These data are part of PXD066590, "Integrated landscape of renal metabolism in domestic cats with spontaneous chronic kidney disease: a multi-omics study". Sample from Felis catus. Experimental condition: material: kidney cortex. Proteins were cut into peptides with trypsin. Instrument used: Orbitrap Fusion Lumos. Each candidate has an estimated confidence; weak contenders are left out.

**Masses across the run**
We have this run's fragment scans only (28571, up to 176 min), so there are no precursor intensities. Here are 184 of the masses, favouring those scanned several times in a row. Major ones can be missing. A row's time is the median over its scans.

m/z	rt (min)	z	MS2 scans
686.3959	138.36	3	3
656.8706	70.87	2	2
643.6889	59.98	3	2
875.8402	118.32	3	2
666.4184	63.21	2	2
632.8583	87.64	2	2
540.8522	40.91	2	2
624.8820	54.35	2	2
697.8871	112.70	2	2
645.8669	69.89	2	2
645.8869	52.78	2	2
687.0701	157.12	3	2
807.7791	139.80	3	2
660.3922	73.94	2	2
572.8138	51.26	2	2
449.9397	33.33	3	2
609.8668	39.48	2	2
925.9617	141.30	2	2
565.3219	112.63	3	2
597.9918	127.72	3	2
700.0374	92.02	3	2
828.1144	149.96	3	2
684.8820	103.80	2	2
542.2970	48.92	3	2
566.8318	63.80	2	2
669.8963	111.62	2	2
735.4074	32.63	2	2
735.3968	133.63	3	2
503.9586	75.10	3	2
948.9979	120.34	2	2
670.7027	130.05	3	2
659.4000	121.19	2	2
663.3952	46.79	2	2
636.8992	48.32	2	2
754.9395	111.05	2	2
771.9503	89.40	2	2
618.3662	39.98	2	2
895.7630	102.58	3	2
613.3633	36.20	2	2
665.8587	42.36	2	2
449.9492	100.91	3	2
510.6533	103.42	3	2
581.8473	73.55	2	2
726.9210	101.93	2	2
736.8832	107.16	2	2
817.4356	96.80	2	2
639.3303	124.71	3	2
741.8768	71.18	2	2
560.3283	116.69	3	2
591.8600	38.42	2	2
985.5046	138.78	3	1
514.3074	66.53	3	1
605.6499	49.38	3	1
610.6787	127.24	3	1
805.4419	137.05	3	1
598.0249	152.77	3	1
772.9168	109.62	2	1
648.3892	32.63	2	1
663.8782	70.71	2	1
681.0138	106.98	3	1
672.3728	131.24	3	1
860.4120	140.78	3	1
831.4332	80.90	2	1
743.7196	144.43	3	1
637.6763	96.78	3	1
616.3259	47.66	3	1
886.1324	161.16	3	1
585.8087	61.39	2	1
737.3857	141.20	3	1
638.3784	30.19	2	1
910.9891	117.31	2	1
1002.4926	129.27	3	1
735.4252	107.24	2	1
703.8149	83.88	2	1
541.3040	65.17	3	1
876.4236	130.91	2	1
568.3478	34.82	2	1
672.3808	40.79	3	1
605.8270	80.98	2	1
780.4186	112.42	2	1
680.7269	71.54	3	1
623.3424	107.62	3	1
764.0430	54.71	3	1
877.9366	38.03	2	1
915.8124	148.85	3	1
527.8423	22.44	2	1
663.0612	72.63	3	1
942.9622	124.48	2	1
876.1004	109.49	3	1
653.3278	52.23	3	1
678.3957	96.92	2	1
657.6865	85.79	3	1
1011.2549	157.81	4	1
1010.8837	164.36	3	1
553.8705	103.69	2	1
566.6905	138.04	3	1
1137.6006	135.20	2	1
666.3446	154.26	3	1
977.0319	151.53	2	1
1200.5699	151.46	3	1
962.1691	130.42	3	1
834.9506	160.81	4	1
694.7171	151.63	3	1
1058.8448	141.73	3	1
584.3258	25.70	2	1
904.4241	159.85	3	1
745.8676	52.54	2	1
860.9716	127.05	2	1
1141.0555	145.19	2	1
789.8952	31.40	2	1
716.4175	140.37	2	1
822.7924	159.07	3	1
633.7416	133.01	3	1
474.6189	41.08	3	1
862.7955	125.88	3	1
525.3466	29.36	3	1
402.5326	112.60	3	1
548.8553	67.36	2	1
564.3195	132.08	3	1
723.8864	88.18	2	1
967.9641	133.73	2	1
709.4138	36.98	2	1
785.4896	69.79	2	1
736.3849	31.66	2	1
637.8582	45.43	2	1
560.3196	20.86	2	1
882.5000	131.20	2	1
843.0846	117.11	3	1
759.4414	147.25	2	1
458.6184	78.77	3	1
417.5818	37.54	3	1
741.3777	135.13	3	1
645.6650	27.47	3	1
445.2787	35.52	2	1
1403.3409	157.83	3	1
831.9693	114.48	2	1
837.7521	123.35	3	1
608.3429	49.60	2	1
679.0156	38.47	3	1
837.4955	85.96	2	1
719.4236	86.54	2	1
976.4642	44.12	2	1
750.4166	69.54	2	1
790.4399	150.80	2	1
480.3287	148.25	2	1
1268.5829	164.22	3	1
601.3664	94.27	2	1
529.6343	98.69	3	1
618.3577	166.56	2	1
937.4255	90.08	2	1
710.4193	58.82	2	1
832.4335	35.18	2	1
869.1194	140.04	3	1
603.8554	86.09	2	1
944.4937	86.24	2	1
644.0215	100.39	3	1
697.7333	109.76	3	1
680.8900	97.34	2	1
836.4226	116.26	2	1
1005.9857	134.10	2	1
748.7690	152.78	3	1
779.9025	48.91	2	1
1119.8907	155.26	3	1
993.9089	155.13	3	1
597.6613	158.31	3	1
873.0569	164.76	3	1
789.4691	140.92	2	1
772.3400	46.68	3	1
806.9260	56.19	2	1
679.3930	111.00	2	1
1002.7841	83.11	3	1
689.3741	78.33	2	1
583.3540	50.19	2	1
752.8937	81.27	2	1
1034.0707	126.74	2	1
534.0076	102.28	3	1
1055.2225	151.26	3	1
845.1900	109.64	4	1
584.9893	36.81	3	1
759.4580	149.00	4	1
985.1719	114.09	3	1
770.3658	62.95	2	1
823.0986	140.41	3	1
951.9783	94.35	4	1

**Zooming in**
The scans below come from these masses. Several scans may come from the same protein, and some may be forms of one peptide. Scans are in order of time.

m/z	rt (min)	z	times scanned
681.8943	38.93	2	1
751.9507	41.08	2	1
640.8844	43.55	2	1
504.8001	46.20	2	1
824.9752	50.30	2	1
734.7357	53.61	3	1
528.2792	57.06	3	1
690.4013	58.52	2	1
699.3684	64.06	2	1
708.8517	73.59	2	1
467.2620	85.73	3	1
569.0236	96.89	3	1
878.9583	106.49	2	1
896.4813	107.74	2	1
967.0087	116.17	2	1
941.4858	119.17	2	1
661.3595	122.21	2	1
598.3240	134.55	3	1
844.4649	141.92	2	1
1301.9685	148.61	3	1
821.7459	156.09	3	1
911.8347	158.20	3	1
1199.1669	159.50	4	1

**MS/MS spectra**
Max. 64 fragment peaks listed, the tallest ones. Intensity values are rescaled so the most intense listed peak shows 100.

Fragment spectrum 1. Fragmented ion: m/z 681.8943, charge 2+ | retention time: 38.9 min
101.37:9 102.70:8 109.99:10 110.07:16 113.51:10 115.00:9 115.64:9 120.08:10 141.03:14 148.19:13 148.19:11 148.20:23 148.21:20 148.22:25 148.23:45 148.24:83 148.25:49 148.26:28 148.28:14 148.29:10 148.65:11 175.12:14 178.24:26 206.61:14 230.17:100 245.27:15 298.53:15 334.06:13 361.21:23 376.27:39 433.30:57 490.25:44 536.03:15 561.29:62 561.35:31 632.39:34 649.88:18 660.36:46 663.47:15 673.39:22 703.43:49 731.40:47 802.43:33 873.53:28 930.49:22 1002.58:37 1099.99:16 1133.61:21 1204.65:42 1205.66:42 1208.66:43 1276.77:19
Peak annotations:
376.27  y1
433.30  y2
561.35  y3
632.39  y4
703.43  y5
873.53  y7
1002.58  y8
361.21  b1
490.25  b2
561.29  b3
660.36  b4
731.40  b5
802.43  b6
930.49  b7
230.17  tag ion
Match: [+229.1629]-MEAVAAQGK[+229.1629] (confident, 99%)

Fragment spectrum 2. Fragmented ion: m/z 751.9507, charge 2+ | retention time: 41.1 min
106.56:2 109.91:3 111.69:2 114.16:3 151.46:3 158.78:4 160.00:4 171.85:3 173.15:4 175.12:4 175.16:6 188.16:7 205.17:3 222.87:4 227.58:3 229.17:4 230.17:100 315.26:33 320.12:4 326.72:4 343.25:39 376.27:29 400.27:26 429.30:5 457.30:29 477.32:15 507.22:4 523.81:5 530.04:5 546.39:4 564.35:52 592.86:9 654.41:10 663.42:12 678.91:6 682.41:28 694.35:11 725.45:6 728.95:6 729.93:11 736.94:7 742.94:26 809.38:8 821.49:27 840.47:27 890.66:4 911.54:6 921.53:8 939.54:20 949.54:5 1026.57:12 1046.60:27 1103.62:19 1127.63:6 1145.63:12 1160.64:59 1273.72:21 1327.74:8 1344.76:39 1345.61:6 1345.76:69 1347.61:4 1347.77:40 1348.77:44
Peak annotations:
376.27  y1
477.32  y2
564.35  y3
663.42  y4
821.49  y6
1046.60  y8
523.81  y8++
1103.62  y9
1160.64  y10
343.25  b1
400.27  b2
457.30  b3
682.41  b5
840.47  b7
939.54  b8
1026.57  b9
1127.63  b10
921.53  b8-H2O
315.26  a1
429.30  a3
654.41  a5
742.94  parent-H2O++
230.17  tag ion
Match: [+229.1629]-LGGPQASVSTK[+229.1629] (confident, 99%)

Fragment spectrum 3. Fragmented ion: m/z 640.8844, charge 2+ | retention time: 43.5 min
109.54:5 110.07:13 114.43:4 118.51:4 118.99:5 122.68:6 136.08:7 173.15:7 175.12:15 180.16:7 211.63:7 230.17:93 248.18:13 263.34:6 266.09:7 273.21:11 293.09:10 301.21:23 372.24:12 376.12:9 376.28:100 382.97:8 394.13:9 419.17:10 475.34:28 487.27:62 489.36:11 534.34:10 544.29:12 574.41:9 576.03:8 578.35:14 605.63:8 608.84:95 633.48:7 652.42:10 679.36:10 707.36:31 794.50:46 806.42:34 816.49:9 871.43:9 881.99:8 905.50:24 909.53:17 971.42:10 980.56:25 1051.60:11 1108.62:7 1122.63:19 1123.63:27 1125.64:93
Peak annotations:
376.28  y1
475.34  y2
574.41  y3
794.50  y5
909.53  y6
980.56  y7
301.21  b1
372.24  b2
487.27  b3
544.29  b4
707.36  b5
806.42  b6
905.50  b7
273.21  a1
679.36  a5
136.08  immonium Y
230.17  tag ion
Match: [+229.1629]-AADGYVVK[+229.1629] (confident, 99%)

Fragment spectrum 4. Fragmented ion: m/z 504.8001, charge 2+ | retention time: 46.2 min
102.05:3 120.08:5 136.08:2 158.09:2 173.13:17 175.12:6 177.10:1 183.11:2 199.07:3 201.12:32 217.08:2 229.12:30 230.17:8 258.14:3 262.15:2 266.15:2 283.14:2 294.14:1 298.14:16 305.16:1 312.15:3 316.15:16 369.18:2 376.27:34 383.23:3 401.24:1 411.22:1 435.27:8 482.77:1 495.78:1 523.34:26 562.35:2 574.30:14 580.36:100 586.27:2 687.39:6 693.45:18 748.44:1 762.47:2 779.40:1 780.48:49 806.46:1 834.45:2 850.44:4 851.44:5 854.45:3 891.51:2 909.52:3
Peak annotations:
376.27  y1
523.34  y2
580.36  y3
693.45  y4
780.48  y5
909.52  y6
229.12  b2
316.15  b3
562.35  y3-H2O
762.47  y5-H2O
891.51  y6-H2O
298.14  b3-H2O
411.22  b4-H2O
201.12  a2
199.07  internal ES-H2O
217.08  internal ES
258.14  internal SLG
102.05  immonium E
120.08  immonium F
230.17  tag ion
Match: VESLGFK[+229.1629] (confident, 99%)

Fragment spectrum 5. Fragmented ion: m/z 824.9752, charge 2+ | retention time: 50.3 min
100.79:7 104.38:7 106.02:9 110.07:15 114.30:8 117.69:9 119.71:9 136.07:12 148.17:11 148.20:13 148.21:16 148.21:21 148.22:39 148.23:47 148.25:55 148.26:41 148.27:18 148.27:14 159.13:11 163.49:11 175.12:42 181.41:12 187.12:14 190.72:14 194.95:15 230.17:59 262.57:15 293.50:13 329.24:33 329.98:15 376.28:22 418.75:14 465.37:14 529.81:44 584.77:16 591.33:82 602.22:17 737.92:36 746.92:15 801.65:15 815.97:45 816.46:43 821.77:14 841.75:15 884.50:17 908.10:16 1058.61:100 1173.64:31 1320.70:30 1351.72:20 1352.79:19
Peak annotations: none made
Match: no confident match

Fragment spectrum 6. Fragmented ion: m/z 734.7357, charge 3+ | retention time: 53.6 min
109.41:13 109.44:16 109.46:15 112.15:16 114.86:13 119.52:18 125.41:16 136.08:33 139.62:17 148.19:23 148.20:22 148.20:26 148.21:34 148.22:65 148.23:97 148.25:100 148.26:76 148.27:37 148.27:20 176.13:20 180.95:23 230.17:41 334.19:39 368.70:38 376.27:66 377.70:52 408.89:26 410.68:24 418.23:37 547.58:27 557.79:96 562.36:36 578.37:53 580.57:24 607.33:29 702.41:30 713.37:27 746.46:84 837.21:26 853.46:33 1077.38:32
Peak annotations:
376.27  y1
578.37  y3
746.46  y5
334.19  b4++
377.70  b5++
853.46  b6
557.79  b8++
607.33  b9++
368.70  b5-H2O++
418.23  b6-H2O++
230.17  tag ion
Match: [+229.1629]-VNSHSVFNVNEPATTK[+229.1629] (confident, 99%)

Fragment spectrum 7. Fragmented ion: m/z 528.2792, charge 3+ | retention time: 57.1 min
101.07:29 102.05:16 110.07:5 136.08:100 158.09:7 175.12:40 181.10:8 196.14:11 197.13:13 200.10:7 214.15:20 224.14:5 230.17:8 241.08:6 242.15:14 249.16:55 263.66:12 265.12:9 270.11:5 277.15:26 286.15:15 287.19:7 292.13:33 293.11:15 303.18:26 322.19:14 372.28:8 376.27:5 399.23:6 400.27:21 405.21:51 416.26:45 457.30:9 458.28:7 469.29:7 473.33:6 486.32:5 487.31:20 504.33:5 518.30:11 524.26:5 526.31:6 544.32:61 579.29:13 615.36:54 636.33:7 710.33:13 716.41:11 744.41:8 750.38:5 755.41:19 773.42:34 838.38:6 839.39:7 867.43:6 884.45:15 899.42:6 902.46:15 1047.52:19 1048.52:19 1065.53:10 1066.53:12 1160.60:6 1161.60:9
Peak annotations: none made
Match: no confident match

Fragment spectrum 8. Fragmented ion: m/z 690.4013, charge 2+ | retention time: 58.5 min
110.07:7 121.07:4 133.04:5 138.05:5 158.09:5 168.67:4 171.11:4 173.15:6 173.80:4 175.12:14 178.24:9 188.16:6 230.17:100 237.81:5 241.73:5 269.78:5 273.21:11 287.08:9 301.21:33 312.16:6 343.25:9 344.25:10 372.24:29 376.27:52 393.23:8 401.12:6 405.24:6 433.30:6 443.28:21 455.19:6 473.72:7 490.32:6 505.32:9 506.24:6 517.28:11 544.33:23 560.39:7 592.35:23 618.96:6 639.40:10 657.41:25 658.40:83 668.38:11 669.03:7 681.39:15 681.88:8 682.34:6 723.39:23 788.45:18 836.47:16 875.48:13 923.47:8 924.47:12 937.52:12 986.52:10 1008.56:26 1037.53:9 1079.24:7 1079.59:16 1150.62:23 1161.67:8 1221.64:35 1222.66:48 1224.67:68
Peak annotations:
376.27  y1
505.32  y2
592.35  y3
723.39  y4
836.47  y5
937.52  y6
1008.56  y7
1079.59  y8
301.21  b1
372.24  b2
443.28  b3
544.33  b4
657.41  b5
788.45  b6
875.48  b7
639.40  b5-H2O
986.52  b8-H2O
273.21  a1
344.25  a2
681.39  parent-H2O++
230.17  tag ion
Match: [+229.1629]-AAATLMSEK[+229.1629] (confident, 99%)

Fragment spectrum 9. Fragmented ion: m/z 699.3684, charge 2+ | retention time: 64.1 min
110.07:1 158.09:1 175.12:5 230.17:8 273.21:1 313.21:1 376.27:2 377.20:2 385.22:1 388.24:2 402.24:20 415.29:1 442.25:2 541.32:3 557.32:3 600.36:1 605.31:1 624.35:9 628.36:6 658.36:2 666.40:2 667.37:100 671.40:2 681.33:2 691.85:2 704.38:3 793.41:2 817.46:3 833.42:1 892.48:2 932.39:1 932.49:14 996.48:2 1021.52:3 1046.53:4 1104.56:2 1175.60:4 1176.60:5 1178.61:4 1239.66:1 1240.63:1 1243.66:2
Peak annotations:
175.12  y1
402.24  y4
793.41  y7
892.48  y8
1021.52  y9
377.20  b1
605.31  b3
996.48  b6
158.09  y1-NH3
385.22  y4-NH3
442.25  b2-CH4SO
541.32  b3-CH4SO
704.38  b4-CH4SO
817.46  b5-CH4SO
932.49  b6-CH4SO
1046.53  b8-CH4SO
667.37  parent-CH4SO++
230.17  tag ion
Match: [+229.1629]-M[+15.9949]EVYLDGGIR (confident, 99%)

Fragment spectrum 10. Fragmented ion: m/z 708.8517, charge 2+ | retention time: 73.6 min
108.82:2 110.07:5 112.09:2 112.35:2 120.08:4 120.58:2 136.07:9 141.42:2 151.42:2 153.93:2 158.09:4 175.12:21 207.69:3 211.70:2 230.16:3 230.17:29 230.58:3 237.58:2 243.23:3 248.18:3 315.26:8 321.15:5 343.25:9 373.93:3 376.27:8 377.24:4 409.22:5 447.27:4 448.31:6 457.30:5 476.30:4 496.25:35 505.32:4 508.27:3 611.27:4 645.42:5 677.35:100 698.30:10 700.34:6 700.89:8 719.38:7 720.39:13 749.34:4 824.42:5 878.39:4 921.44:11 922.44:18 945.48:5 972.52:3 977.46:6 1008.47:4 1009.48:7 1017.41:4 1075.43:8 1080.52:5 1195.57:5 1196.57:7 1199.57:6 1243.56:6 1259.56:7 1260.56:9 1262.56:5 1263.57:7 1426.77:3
Peak annotations:
175.12  y1
409.22  y3
496.25  y4
611.27  y5
698.30  y6
343.25  b1
457.30  b2
719.38  b4
921.44  b6
1008.47  b7
158.09  y1-NH3
321.15  y2-NH3
315.26  a1
700.34  parent-NH3++
112.09  immonium R-NH3
120.08  immonium F
136.07  immonium Y
230.17  tag ion
Match: [+229.1629]-INFDSN[+0.9840]SAYR (confident, 99%)

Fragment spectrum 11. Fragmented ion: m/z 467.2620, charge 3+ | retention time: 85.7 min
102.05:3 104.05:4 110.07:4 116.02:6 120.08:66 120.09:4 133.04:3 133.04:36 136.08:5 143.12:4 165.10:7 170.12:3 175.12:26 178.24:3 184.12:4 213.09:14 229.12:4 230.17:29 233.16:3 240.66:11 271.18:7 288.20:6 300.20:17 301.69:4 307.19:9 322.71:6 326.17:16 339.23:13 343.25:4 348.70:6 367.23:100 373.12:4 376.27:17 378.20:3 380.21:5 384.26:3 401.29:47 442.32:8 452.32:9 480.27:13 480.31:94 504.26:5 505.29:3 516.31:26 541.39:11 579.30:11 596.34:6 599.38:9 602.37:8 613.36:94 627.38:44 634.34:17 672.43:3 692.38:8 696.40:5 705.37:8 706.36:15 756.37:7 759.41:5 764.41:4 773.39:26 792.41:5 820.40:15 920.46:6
Peak annotations:
175.12  y1
288.20  y2
401.29  y3
516.31  y4
613.36  y5
307.19  y5++
773.39  y6
920.46  y7
367.23  b1
184.12  b1++
480.31  b2
240.66  b2++
627.38  b3
271.18  y2-NH3
384.26  y3-NH3
596.34  y5-NH3
756.37  y6-NH3
378.20  y6-H2O++
339.23  a1
452.32  a2
599.38  a3
213.09  internal PD
229.12  internal DL
326.17  internal PDL
373.12  internal C[+57.0215]PD
110.07  immonium H
120.08  immonium F
133.04  immonium C(cam)
230.17  tag ion
Match: [+229.1629]-HLFC[+57.0215]PDLLR (confident, 99%)

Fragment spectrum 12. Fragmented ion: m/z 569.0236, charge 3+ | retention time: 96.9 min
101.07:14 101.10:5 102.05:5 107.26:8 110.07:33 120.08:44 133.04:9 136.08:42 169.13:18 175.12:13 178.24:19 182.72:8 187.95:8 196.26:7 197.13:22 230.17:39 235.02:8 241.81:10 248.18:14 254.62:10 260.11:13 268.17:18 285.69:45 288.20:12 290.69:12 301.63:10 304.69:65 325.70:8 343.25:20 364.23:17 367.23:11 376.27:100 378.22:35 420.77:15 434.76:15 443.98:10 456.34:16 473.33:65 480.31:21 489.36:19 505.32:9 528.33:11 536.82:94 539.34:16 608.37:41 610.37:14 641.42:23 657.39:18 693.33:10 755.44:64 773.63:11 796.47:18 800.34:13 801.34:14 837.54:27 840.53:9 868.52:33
Peak annotations:
376.27  y1
473.33  y2
285.69  y3++
641.42  y4
837.54  y6
367.23  b1
480.31  b2
608.37  b3
304.69  b3++
755.44  b4
378.22  b4++
868.52  b5
434.76  b5++
840.53  a5
169.13  internal PV-CO
197.13  internal PV
268.17  internal PVA
101.07  immonium Q
110.07  immonium H
120.08  immonium F
230.17  tag ion
Match: [+229.1629]-HLQFIPVAPPK[+229.1629] (confident, 99%)

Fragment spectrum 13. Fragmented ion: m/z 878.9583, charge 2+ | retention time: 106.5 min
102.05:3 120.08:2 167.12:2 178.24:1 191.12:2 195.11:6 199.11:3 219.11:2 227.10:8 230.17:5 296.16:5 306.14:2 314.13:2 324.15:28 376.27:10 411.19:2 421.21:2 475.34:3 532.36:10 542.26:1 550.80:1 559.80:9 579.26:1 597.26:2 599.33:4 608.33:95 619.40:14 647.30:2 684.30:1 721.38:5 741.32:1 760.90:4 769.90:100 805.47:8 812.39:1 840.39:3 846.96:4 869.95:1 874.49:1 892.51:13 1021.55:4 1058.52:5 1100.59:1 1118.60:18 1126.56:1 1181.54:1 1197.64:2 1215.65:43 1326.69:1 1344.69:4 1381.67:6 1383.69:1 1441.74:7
Peak annotations:
376.27  y1
475.34  y2
532.36  y3
619.40  y4
805.47  y5
892.51  y6
1021.55  y7
1118.60  y8
559.80  y8++
1215.65  y9
608.33  y9++
1344.69  y10
1441.74  y11
721.38  y11++
769.90  y12++
219.11  b2
542.26  b5
874.49  y6-H2O
1100.59  y8-H2O
550.80  y8-H2O++
1197.64  y9-H2O
599.33  y9-H2O++
1326.69  y10-H2O
760.90  y12-H2O++
191.12  a2
869.95  parent-H2O++
167.12  internal PP-CO
195.11  internal PP
199.11  internal PE-CO
227.10  internal PE
306.14  internal PPE-H2O
314.13  internal PES
324.15  internal PPE
411.19  internal PPES
421.21  internal PPEP
597.26  internal PPESW
647.30  internal PPEPPE
684.30  internal PPESWS
102.05  immonium E
120.08  immonium F
230.17  tag ion
Match: FAPPEPPESWSGVK[+229.1629] (confident, 99%)

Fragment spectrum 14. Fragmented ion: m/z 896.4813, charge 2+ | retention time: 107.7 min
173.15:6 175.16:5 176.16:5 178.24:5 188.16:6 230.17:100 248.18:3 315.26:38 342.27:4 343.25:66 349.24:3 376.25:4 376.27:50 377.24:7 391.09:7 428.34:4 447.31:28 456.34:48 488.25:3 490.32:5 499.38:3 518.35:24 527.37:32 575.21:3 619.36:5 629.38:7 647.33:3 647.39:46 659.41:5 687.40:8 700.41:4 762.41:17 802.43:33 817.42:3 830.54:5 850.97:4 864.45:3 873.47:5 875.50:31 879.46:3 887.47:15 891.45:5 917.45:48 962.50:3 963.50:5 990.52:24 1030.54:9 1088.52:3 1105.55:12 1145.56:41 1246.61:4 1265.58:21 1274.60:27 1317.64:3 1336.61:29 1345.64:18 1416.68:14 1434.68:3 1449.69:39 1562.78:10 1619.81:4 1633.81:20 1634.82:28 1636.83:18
Peak annotations:
376.27  y1
447.31  y2
518.35  y3
647.39  y4
762.41  y5
875.50  y6
990.52  y7
1105.55  y8
1265.58  y9
1336.61  y10
1449.69  y11
343.25  b1
456.34  b2
527.37  b3
687.40  b4
802.43  b5
917.45  b6
1030.54  b7
1145.56  b8
1274.60  b9
1345.64  b10
1416.68  b11
629.38  y4-H2O
1088.52  y8-NH3
315.26  a1
428.34  a2
499.38  a3
659.41  a4
1246.61  a9
1317.64  a10
887.47  parent-H2O++
391.09  internal C[+57.0215]DD
230.17  tag ion
Match: [+229.1629]-ILAC[+57.0215]DDLDEAAK[+229.1629] (confident, 99%)

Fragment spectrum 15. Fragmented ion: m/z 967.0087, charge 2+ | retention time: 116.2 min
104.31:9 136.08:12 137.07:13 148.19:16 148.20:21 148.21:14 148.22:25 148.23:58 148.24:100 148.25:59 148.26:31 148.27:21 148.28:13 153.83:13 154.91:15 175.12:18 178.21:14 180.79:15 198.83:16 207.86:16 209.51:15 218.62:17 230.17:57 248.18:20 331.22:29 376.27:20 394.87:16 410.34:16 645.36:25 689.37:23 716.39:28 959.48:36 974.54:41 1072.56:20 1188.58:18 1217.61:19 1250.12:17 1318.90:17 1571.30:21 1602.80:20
Peak annotations:
175.12  y1
689.37  y6
974.54  y9
1217.61  y11
1602.80  y14
331.22  b1
645.36  b3
716.39  b4
959.48  b6
1072.56  b7
230.17  tag ion
Match: [+229.1629]-TWQAQDLATPQAFAR (confident, 99%)

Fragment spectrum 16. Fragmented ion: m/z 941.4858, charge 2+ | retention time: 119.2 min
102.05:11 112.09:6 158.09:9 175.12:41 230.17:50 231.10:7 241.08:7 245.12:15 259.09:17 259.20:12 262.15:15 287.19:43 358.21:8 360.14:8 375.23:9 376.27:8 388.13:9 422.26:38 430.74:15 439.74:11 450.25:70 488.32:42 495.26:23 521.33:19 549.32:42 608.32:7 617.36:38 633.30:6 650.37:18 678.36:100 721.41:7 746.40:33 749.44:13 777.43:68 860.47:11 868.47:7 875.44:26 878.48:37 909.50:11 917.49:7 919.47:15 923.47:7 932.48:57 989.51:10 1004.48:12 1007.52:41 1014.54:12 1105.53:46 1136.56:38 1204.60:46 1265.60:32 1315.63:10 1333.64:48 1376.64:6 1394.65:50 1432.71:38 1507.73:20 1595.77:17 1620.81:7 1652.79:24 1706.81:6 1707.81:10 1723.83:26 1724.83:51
Peak annotations:
175.12  y1
262.15  y2
375.23  y3
488.32  y4
617.36  y5
746.40  y6
875.44  y7
1004.48  y8
1105.53  y9
1204.60  y10
1333.64  y11
1432.71  y12
1595.77  y13
287.19  b1
450.25  b2
549.32  b3
678.36  b4
777.43  b5
878.48  b6
1007.52  b7
1136.56  b8
1265.60  b9
1394.65  b10
1507.73  b11
1620.81  b12
158.09  y1-NH3
245.12  y2-NH3
358.21  y3-NH3
1315.63  y11-H2O
860.47  b6-H2O
989.51  b7-H2O
1376.64  b10-H2O
259.20  a1
422.26  a2
521.33  a3
650.37  a4
749.44  a5
932.48  parent-H2O++
231.10  internal TE
241.08  internal EE-H2O
259.09  internal EE
360.14  internal TEE
388.13  internal EEE
102.05  immonium E
112.09  immonium R-NH3
230.17  tag ion
Match: [+229.1629]-GYVEVTEEEELLSR (confident, 99%)

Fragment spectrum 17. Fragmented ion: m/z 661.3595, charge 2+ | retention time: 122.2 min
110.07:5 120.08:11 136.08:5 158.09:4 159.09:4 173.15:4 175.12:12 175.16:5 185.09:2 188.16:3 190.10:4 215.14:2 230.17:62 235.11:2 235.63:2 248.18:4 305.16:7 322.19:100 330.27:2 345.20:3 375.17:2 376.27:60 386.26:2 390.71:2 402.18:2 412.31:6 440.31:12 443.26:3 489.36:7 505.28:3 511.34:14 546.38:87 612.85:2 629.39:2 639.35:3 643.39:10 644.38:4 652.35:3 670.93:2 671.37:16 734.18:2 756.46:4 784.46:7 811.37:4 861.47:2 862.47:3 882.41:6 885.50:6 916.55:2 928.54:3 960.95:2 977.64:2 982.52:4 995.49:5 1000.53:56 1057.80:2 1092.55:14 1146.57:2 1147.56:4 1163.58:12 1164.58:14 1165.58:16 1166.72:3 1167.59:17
Peak annotations:
175.12  y1
322.19  y2
811.37  y6
882.41  y7
995.49  y8
440.31  b2
511.34  b3
671.37  b4
784.46  b5
885.50  b6
1000.53  b7
158.09  y1-NH3
305.16  y2-NH3
982.52  b7-H2O
412.31  a2
756.46  a5
652.35  parent-H2O++
215.14  internal LT
375.17  internal C[+57.0215]LT
120.08  immonium F
230.17  tag ion
Match: [+229.1629]-PLAC[+57.0215]LTDFR (confident, 99%)

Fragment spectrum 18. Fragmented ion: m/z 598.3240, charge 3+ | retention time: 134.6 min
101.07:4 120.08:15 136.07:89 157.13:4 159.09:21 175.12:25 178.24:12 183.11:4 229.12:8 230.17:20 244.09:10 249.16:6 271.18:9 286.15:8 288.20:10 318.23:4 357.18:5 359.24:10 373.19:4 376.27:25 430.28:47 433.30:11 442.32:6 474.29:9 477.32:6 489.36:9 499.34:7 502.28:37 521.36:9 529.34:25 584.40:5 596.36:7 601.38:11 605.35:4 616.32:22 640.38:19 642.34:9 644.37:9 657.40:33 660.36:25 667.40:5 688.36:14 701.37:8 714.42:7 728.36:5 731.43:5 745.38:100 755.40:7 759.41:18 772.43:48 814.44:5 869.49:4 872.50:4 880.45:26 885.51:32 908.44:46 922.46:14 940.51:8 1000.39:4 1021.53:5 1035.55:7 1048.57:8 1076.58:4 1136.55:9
Peak annotations:
175.12  y1
288.20  y2
359.24  y3
430.28  y4
529.34  y5
657.40  y6
772.43  y7
885.51  y8
1048.57  y9
502.28  b3
688.36  b4
745.38  b5
908.44  b6
1021.53  b7
1136.55  b8
271.18  y2-NH3
640.38  y6-NH3
755.40  y7-NH3
728.36  b5-NH3
474.29  a3
660.36  a4
880.45  a6
229.12  internal LD
244.09  internal DQ
357.18  internal LDQ
101.07  immonium Q
136.07  immonium Y
159.09  immonium W
230.17  tag ion
Match: [+229.1629]-TGNWGYLDQVAALR (confident, 99%)

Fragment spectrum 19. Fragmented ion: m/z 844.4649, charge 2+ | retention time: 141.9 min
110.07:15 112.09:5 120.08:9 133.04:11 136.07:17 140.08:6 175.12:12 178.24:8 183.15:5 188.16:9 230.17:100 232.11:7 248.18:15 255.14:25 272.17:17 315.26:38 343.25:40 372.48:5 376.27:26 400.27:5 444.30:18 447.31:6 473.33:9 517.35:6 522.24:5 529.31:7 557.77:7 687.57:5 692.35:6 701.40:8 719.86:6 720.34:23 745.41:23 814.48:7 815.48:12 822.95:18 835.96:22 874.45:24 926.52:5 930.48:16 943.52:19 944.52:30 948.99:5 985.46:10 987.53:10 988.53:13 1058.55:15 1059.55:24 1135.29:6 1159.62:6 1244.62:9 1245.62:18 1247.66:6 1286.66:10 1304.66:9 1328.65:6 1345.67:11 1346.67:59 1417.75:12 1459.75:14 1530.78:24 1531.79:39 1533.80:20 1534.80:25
Peak annotations:
175.12  y1
272.17  y2
529.31  y5
701.40  y7
814.48  y8
943.52  y9
1244.62  y11
1345.67  y12
343.25  b1
444.30  b2
745.41  b4
874.45  b5
987.53  b6
1159.62  b8
255.14  y2-NH3
1328.65  y12-NH3
315.26  a1
835.96  parent-NH3++
112.09  immonium R-NH3
230.17  tag ion
Match: [+229.1629]-ITWDELATSGLPR (confident, 99%)

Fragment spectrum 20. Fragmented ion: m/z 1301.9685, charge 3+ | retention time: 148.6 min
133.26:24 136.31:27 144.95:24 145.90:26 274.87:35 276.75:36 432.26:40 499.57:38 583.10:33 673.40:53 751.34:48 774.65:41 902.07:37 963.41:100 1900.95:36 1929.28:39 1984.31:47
Peak annotations:
751.34  y7
963.41  y9
432.26  b2
673.40  b4
Match: [+229.1629]-TTIQGEEITAPIC[+57.0215]ISPTGFHC[+57.0215]LVWPDGEMSTAR (tentative, 60%)

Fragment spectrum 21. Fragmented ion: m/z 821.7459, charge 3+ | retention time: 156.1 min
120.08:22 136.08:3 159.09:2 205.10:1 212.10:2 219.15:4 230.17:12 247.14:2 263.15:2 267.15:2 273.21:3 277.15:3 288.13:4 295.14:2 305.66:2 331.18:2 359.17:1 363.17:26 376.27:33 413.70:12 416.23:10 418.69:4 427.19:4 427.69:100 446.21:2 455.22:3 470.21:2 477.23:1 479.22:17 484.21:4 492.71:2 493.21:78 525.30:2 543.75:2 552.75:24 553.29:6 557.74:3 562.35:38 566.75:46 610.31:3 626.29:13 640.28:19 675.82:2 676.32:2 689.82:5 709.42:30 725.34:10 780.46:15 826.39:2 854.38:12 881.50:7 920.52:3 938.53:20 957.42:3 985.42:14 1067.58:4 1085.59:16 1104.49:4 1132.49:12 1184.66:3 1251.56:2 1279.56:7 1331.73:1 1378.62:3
Peak annotations:
376.27  y1
562.35  y2
709.42  y3
780.46  y4
881.50  y5
938.53  y6
1085.59  y7
1184.66  y8
1331.73  y9
416.23  b2
553.29  b3
277.15  b3++
610.31  b4
305.66  b4++
725.34  b5
363.17  b5++
854.38  b6
427.69  b6++
985.42  b7
493.21  b7++
1132.49  b8
566.75  b8++
1279.56  b9
640.28  b9++
1378.62  b10
689.82  b10++
920.52  y6-H2O
1067.58  y7-H2O
418.69  b6-H2O++
484.21  b7-H2O++
557.74  b8-H2O++
273.21  a1
525.30  a3
826.39  a6
957.42  a7
1104.49  a8
1251.56  a9
205.10  internal FG
219.15  internal FV-CO
247.14  internal FV
267.15  internal FF-CO
295.14  internal FF
120.08  immonium F
159.09  immonium W
230.17  tag ion
Match: [+229.1629]-ADHGDEMFFVFGTAFWK[+229.1629] (confident, 99%)

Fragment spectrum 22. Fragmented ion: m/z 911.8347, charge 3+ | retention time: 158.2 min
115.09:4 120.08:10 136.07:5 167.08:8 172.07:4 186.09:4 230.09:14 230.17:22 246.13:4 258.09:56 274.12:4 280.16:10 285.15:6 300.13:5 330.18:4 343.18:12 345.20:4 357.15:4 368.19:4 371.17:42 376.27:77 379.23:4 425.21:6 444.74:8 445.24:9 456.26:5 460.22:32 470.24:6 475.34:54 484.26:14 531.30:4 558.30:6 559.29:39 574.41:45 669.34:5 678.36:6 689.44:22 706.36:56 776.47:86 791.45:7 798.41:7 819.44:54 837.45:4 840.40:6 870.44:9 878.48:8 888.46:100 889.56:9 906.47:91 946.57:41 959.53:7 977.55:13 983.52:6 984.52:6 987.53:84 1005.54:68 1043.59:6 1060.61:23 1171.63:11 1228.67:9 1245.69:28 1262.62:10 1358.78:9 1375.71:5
Peak annotations:
376.27  y1
475.34  y2
574.41  y3
689.44  y4
776.47  y5
889.56  y6
946.57  y7
1060.61  y8
1245.69  y10
1358.78  y11
345.20  b1
460.22  b2
559.29  b3
706.36  b4
819.44  b5
906.47  b6
1005.54  b7
1262.62  b9
1375.71  b10
1043.59  y8-NH3
1228.67  y10-NH3
888.46  b6-H2O
987.53  b7-H2O
531.30  a3
678.36  a4
791.45  a5
878.48  a6
977.55  a7
172.07  internal NG
186.09  internal GQ
230.09  internal PC[+57.0215]-CO
246.13  internal C[+57.0215]I-CO
258.09  internal PC[+57.0215]
274.12  internal C[+57.0215]I
285.15  internal NGI
300.13  internal GQN
357.15  internal GQNG
371.17  internal PC[+57.0215]I
484.26  internal PC[+57.0215]IL
669.34  internal PC[+57.0215]ILGQ
120.08  immonium F
230.17  tag ion
Match: [+229.1629]-DDVFLSVPC[+57.0215]ILGQNGISDVVK[+229.1629] (confident, 99%)

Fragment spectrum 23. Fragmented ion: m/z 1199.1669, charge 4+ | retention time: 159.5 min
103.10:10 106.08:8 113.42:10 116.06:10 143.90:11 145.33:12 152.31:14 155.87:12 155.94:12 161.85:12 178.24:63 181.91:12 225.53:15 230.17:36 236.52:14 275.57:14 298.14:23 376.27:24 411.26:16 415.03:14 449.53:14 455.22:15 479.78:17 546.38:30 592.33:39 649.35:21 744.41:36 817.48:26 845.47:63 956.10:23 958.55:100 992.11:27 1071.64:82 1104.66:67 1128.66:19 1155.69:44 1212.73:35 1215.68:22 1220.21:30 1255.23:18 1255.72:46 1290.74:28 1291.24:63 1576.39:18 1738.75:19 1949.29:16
Peak annotations:
376.27  y1
546.38  y3
1212.73  y9
956.10  y13++
1104.66  y16++
1255.23  y19++
1290.74  y20++
592.33  b3
649.35  b4
845.47  b6
958.55  b7
1071.64  b8
1128.66  b9
1215.68  b10
817.48  a6
298.14  internal PEA
230.17  tag ion
1255.72  y19++ iso1
1291.24  y20++ iso1
Match: [+229.1629]-SFQGPVLIGSSQGGVNIEDVAAETPEAIVK[+229.1629]EPIDIVEGIK[+229.1629] (fairly confident, 90%)

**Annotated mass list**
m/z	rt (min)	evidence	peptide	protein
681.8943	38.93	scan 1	[+229.1629]-MEAVAAQGK[+229.1629]	PGAM1
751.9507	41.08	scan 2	[+229.1629]-LGGPQASVSTK[+229.1629]	DECR2
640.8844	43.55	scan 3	[+229.1629]-AADGYVVK[+229.1629]	DDX1
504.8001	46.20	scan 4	VESLGFK[+229.1629]	HAO2
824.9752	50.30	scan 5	unknown	-
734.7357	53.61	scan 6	[+229.1629]-VNSHSVFNVNEPATTK[+229.1629]	GNPAT
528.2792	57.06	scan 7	unknown	-
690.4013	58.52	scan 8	[+229.1629]-AAATLMSEK[+229.1629]	SLC4A1
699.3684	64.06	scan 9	[+229.1629]-M[+15.9949]EVYLDGGIR	HAO2
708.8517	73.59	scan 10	[+229.1629]-INFDSN[+0.9840]SAYR	SUCLA2
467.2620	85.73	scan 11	[+229.1629]-HLFC[+57.0215]PDLLR	DECR2
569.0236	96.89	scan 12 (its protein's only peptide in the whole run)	[+229.1629]-HLQFIPVAPPK[+229.1629]	DAG1 (rests on one peptide)
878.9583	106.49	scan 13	FAPPEPPESWSGVK[+229.1629]	CES2
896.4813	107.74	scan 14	[+229.1629]-ILAC[+57.0215]DDLDEAAK[+229.1629]	SUCLA2
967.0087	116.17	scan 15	[+229.1629]-TWQAQDLATPQAFAR	SIRT5
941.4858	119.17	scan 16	[+229.1629]-GYVEVTEEEELLSR	CES2
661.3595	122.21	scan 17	[+229.1629]-PLAC[+57.0215]LTDFR	HAO2
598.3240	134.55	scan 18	[+229.1629]-TGNWGYLDQVAALR	CES2
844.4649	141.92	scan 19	[+229.1629]-ITWDELATSGLPR	SDR39U1
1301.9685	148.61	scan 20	[+229.1629]-TTIQGEEITAPIC[+57.0215]ISPTGFHC[+57.0215]LVWPDGEMSTAR (uncertain)	HAO2, if the peptide is right
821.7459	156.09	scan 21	[+229.1629]-ADHGDEMFFVFGTAFWK[+229.1629]	CES2
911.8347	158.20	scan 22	[+229.1629]-DDVFLSVPC[+57.0215]ILGQNGISDVVK[+229.1629]	LDHA
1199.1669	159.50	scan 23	[+229.1629]-SFQGPVLIGSSQGGVNIEDVAAETPEAIVK[+229.1629]EPIDIVEGIK[+229.1629]	SUCLA2

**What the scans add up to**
- Scans 2 and 11: 2 peptides of Peroxisomal 2,4-dienoyl-CoA reductase [(3E)-enoyl-CoA-producing] (DECR2, A0ABI7WN30). These scans cover residues 19-27 and 197-207 of its 269 residues.
- Scans 4, 9 and 17: 3 peptides of FMN hydroxy acid dehydrogenase domain-containing protein (HAO2, A0ABI8A0C7). These scans cover residues 25-33, 168-174 and 297-306 of its 376 residues. Scan 20 may belong here too.
- Scans 10, 14 and 23: 3 peptides of Succinate--CoA ligase [ADP-forming] subunit beta, mitochondrial (SUCLA2, A0ABI7ZC75). These scans cover residues 180-219, 279-288 and 431-442 of its 467 residues.
- Scans 13, 16, 18 and 21: 4 peptides of Carboxylic ester hydrolase (CES2, A0ABI7W7D5). These scans cover residues 92-105, 212-225 and 472-502 of its 611 residues.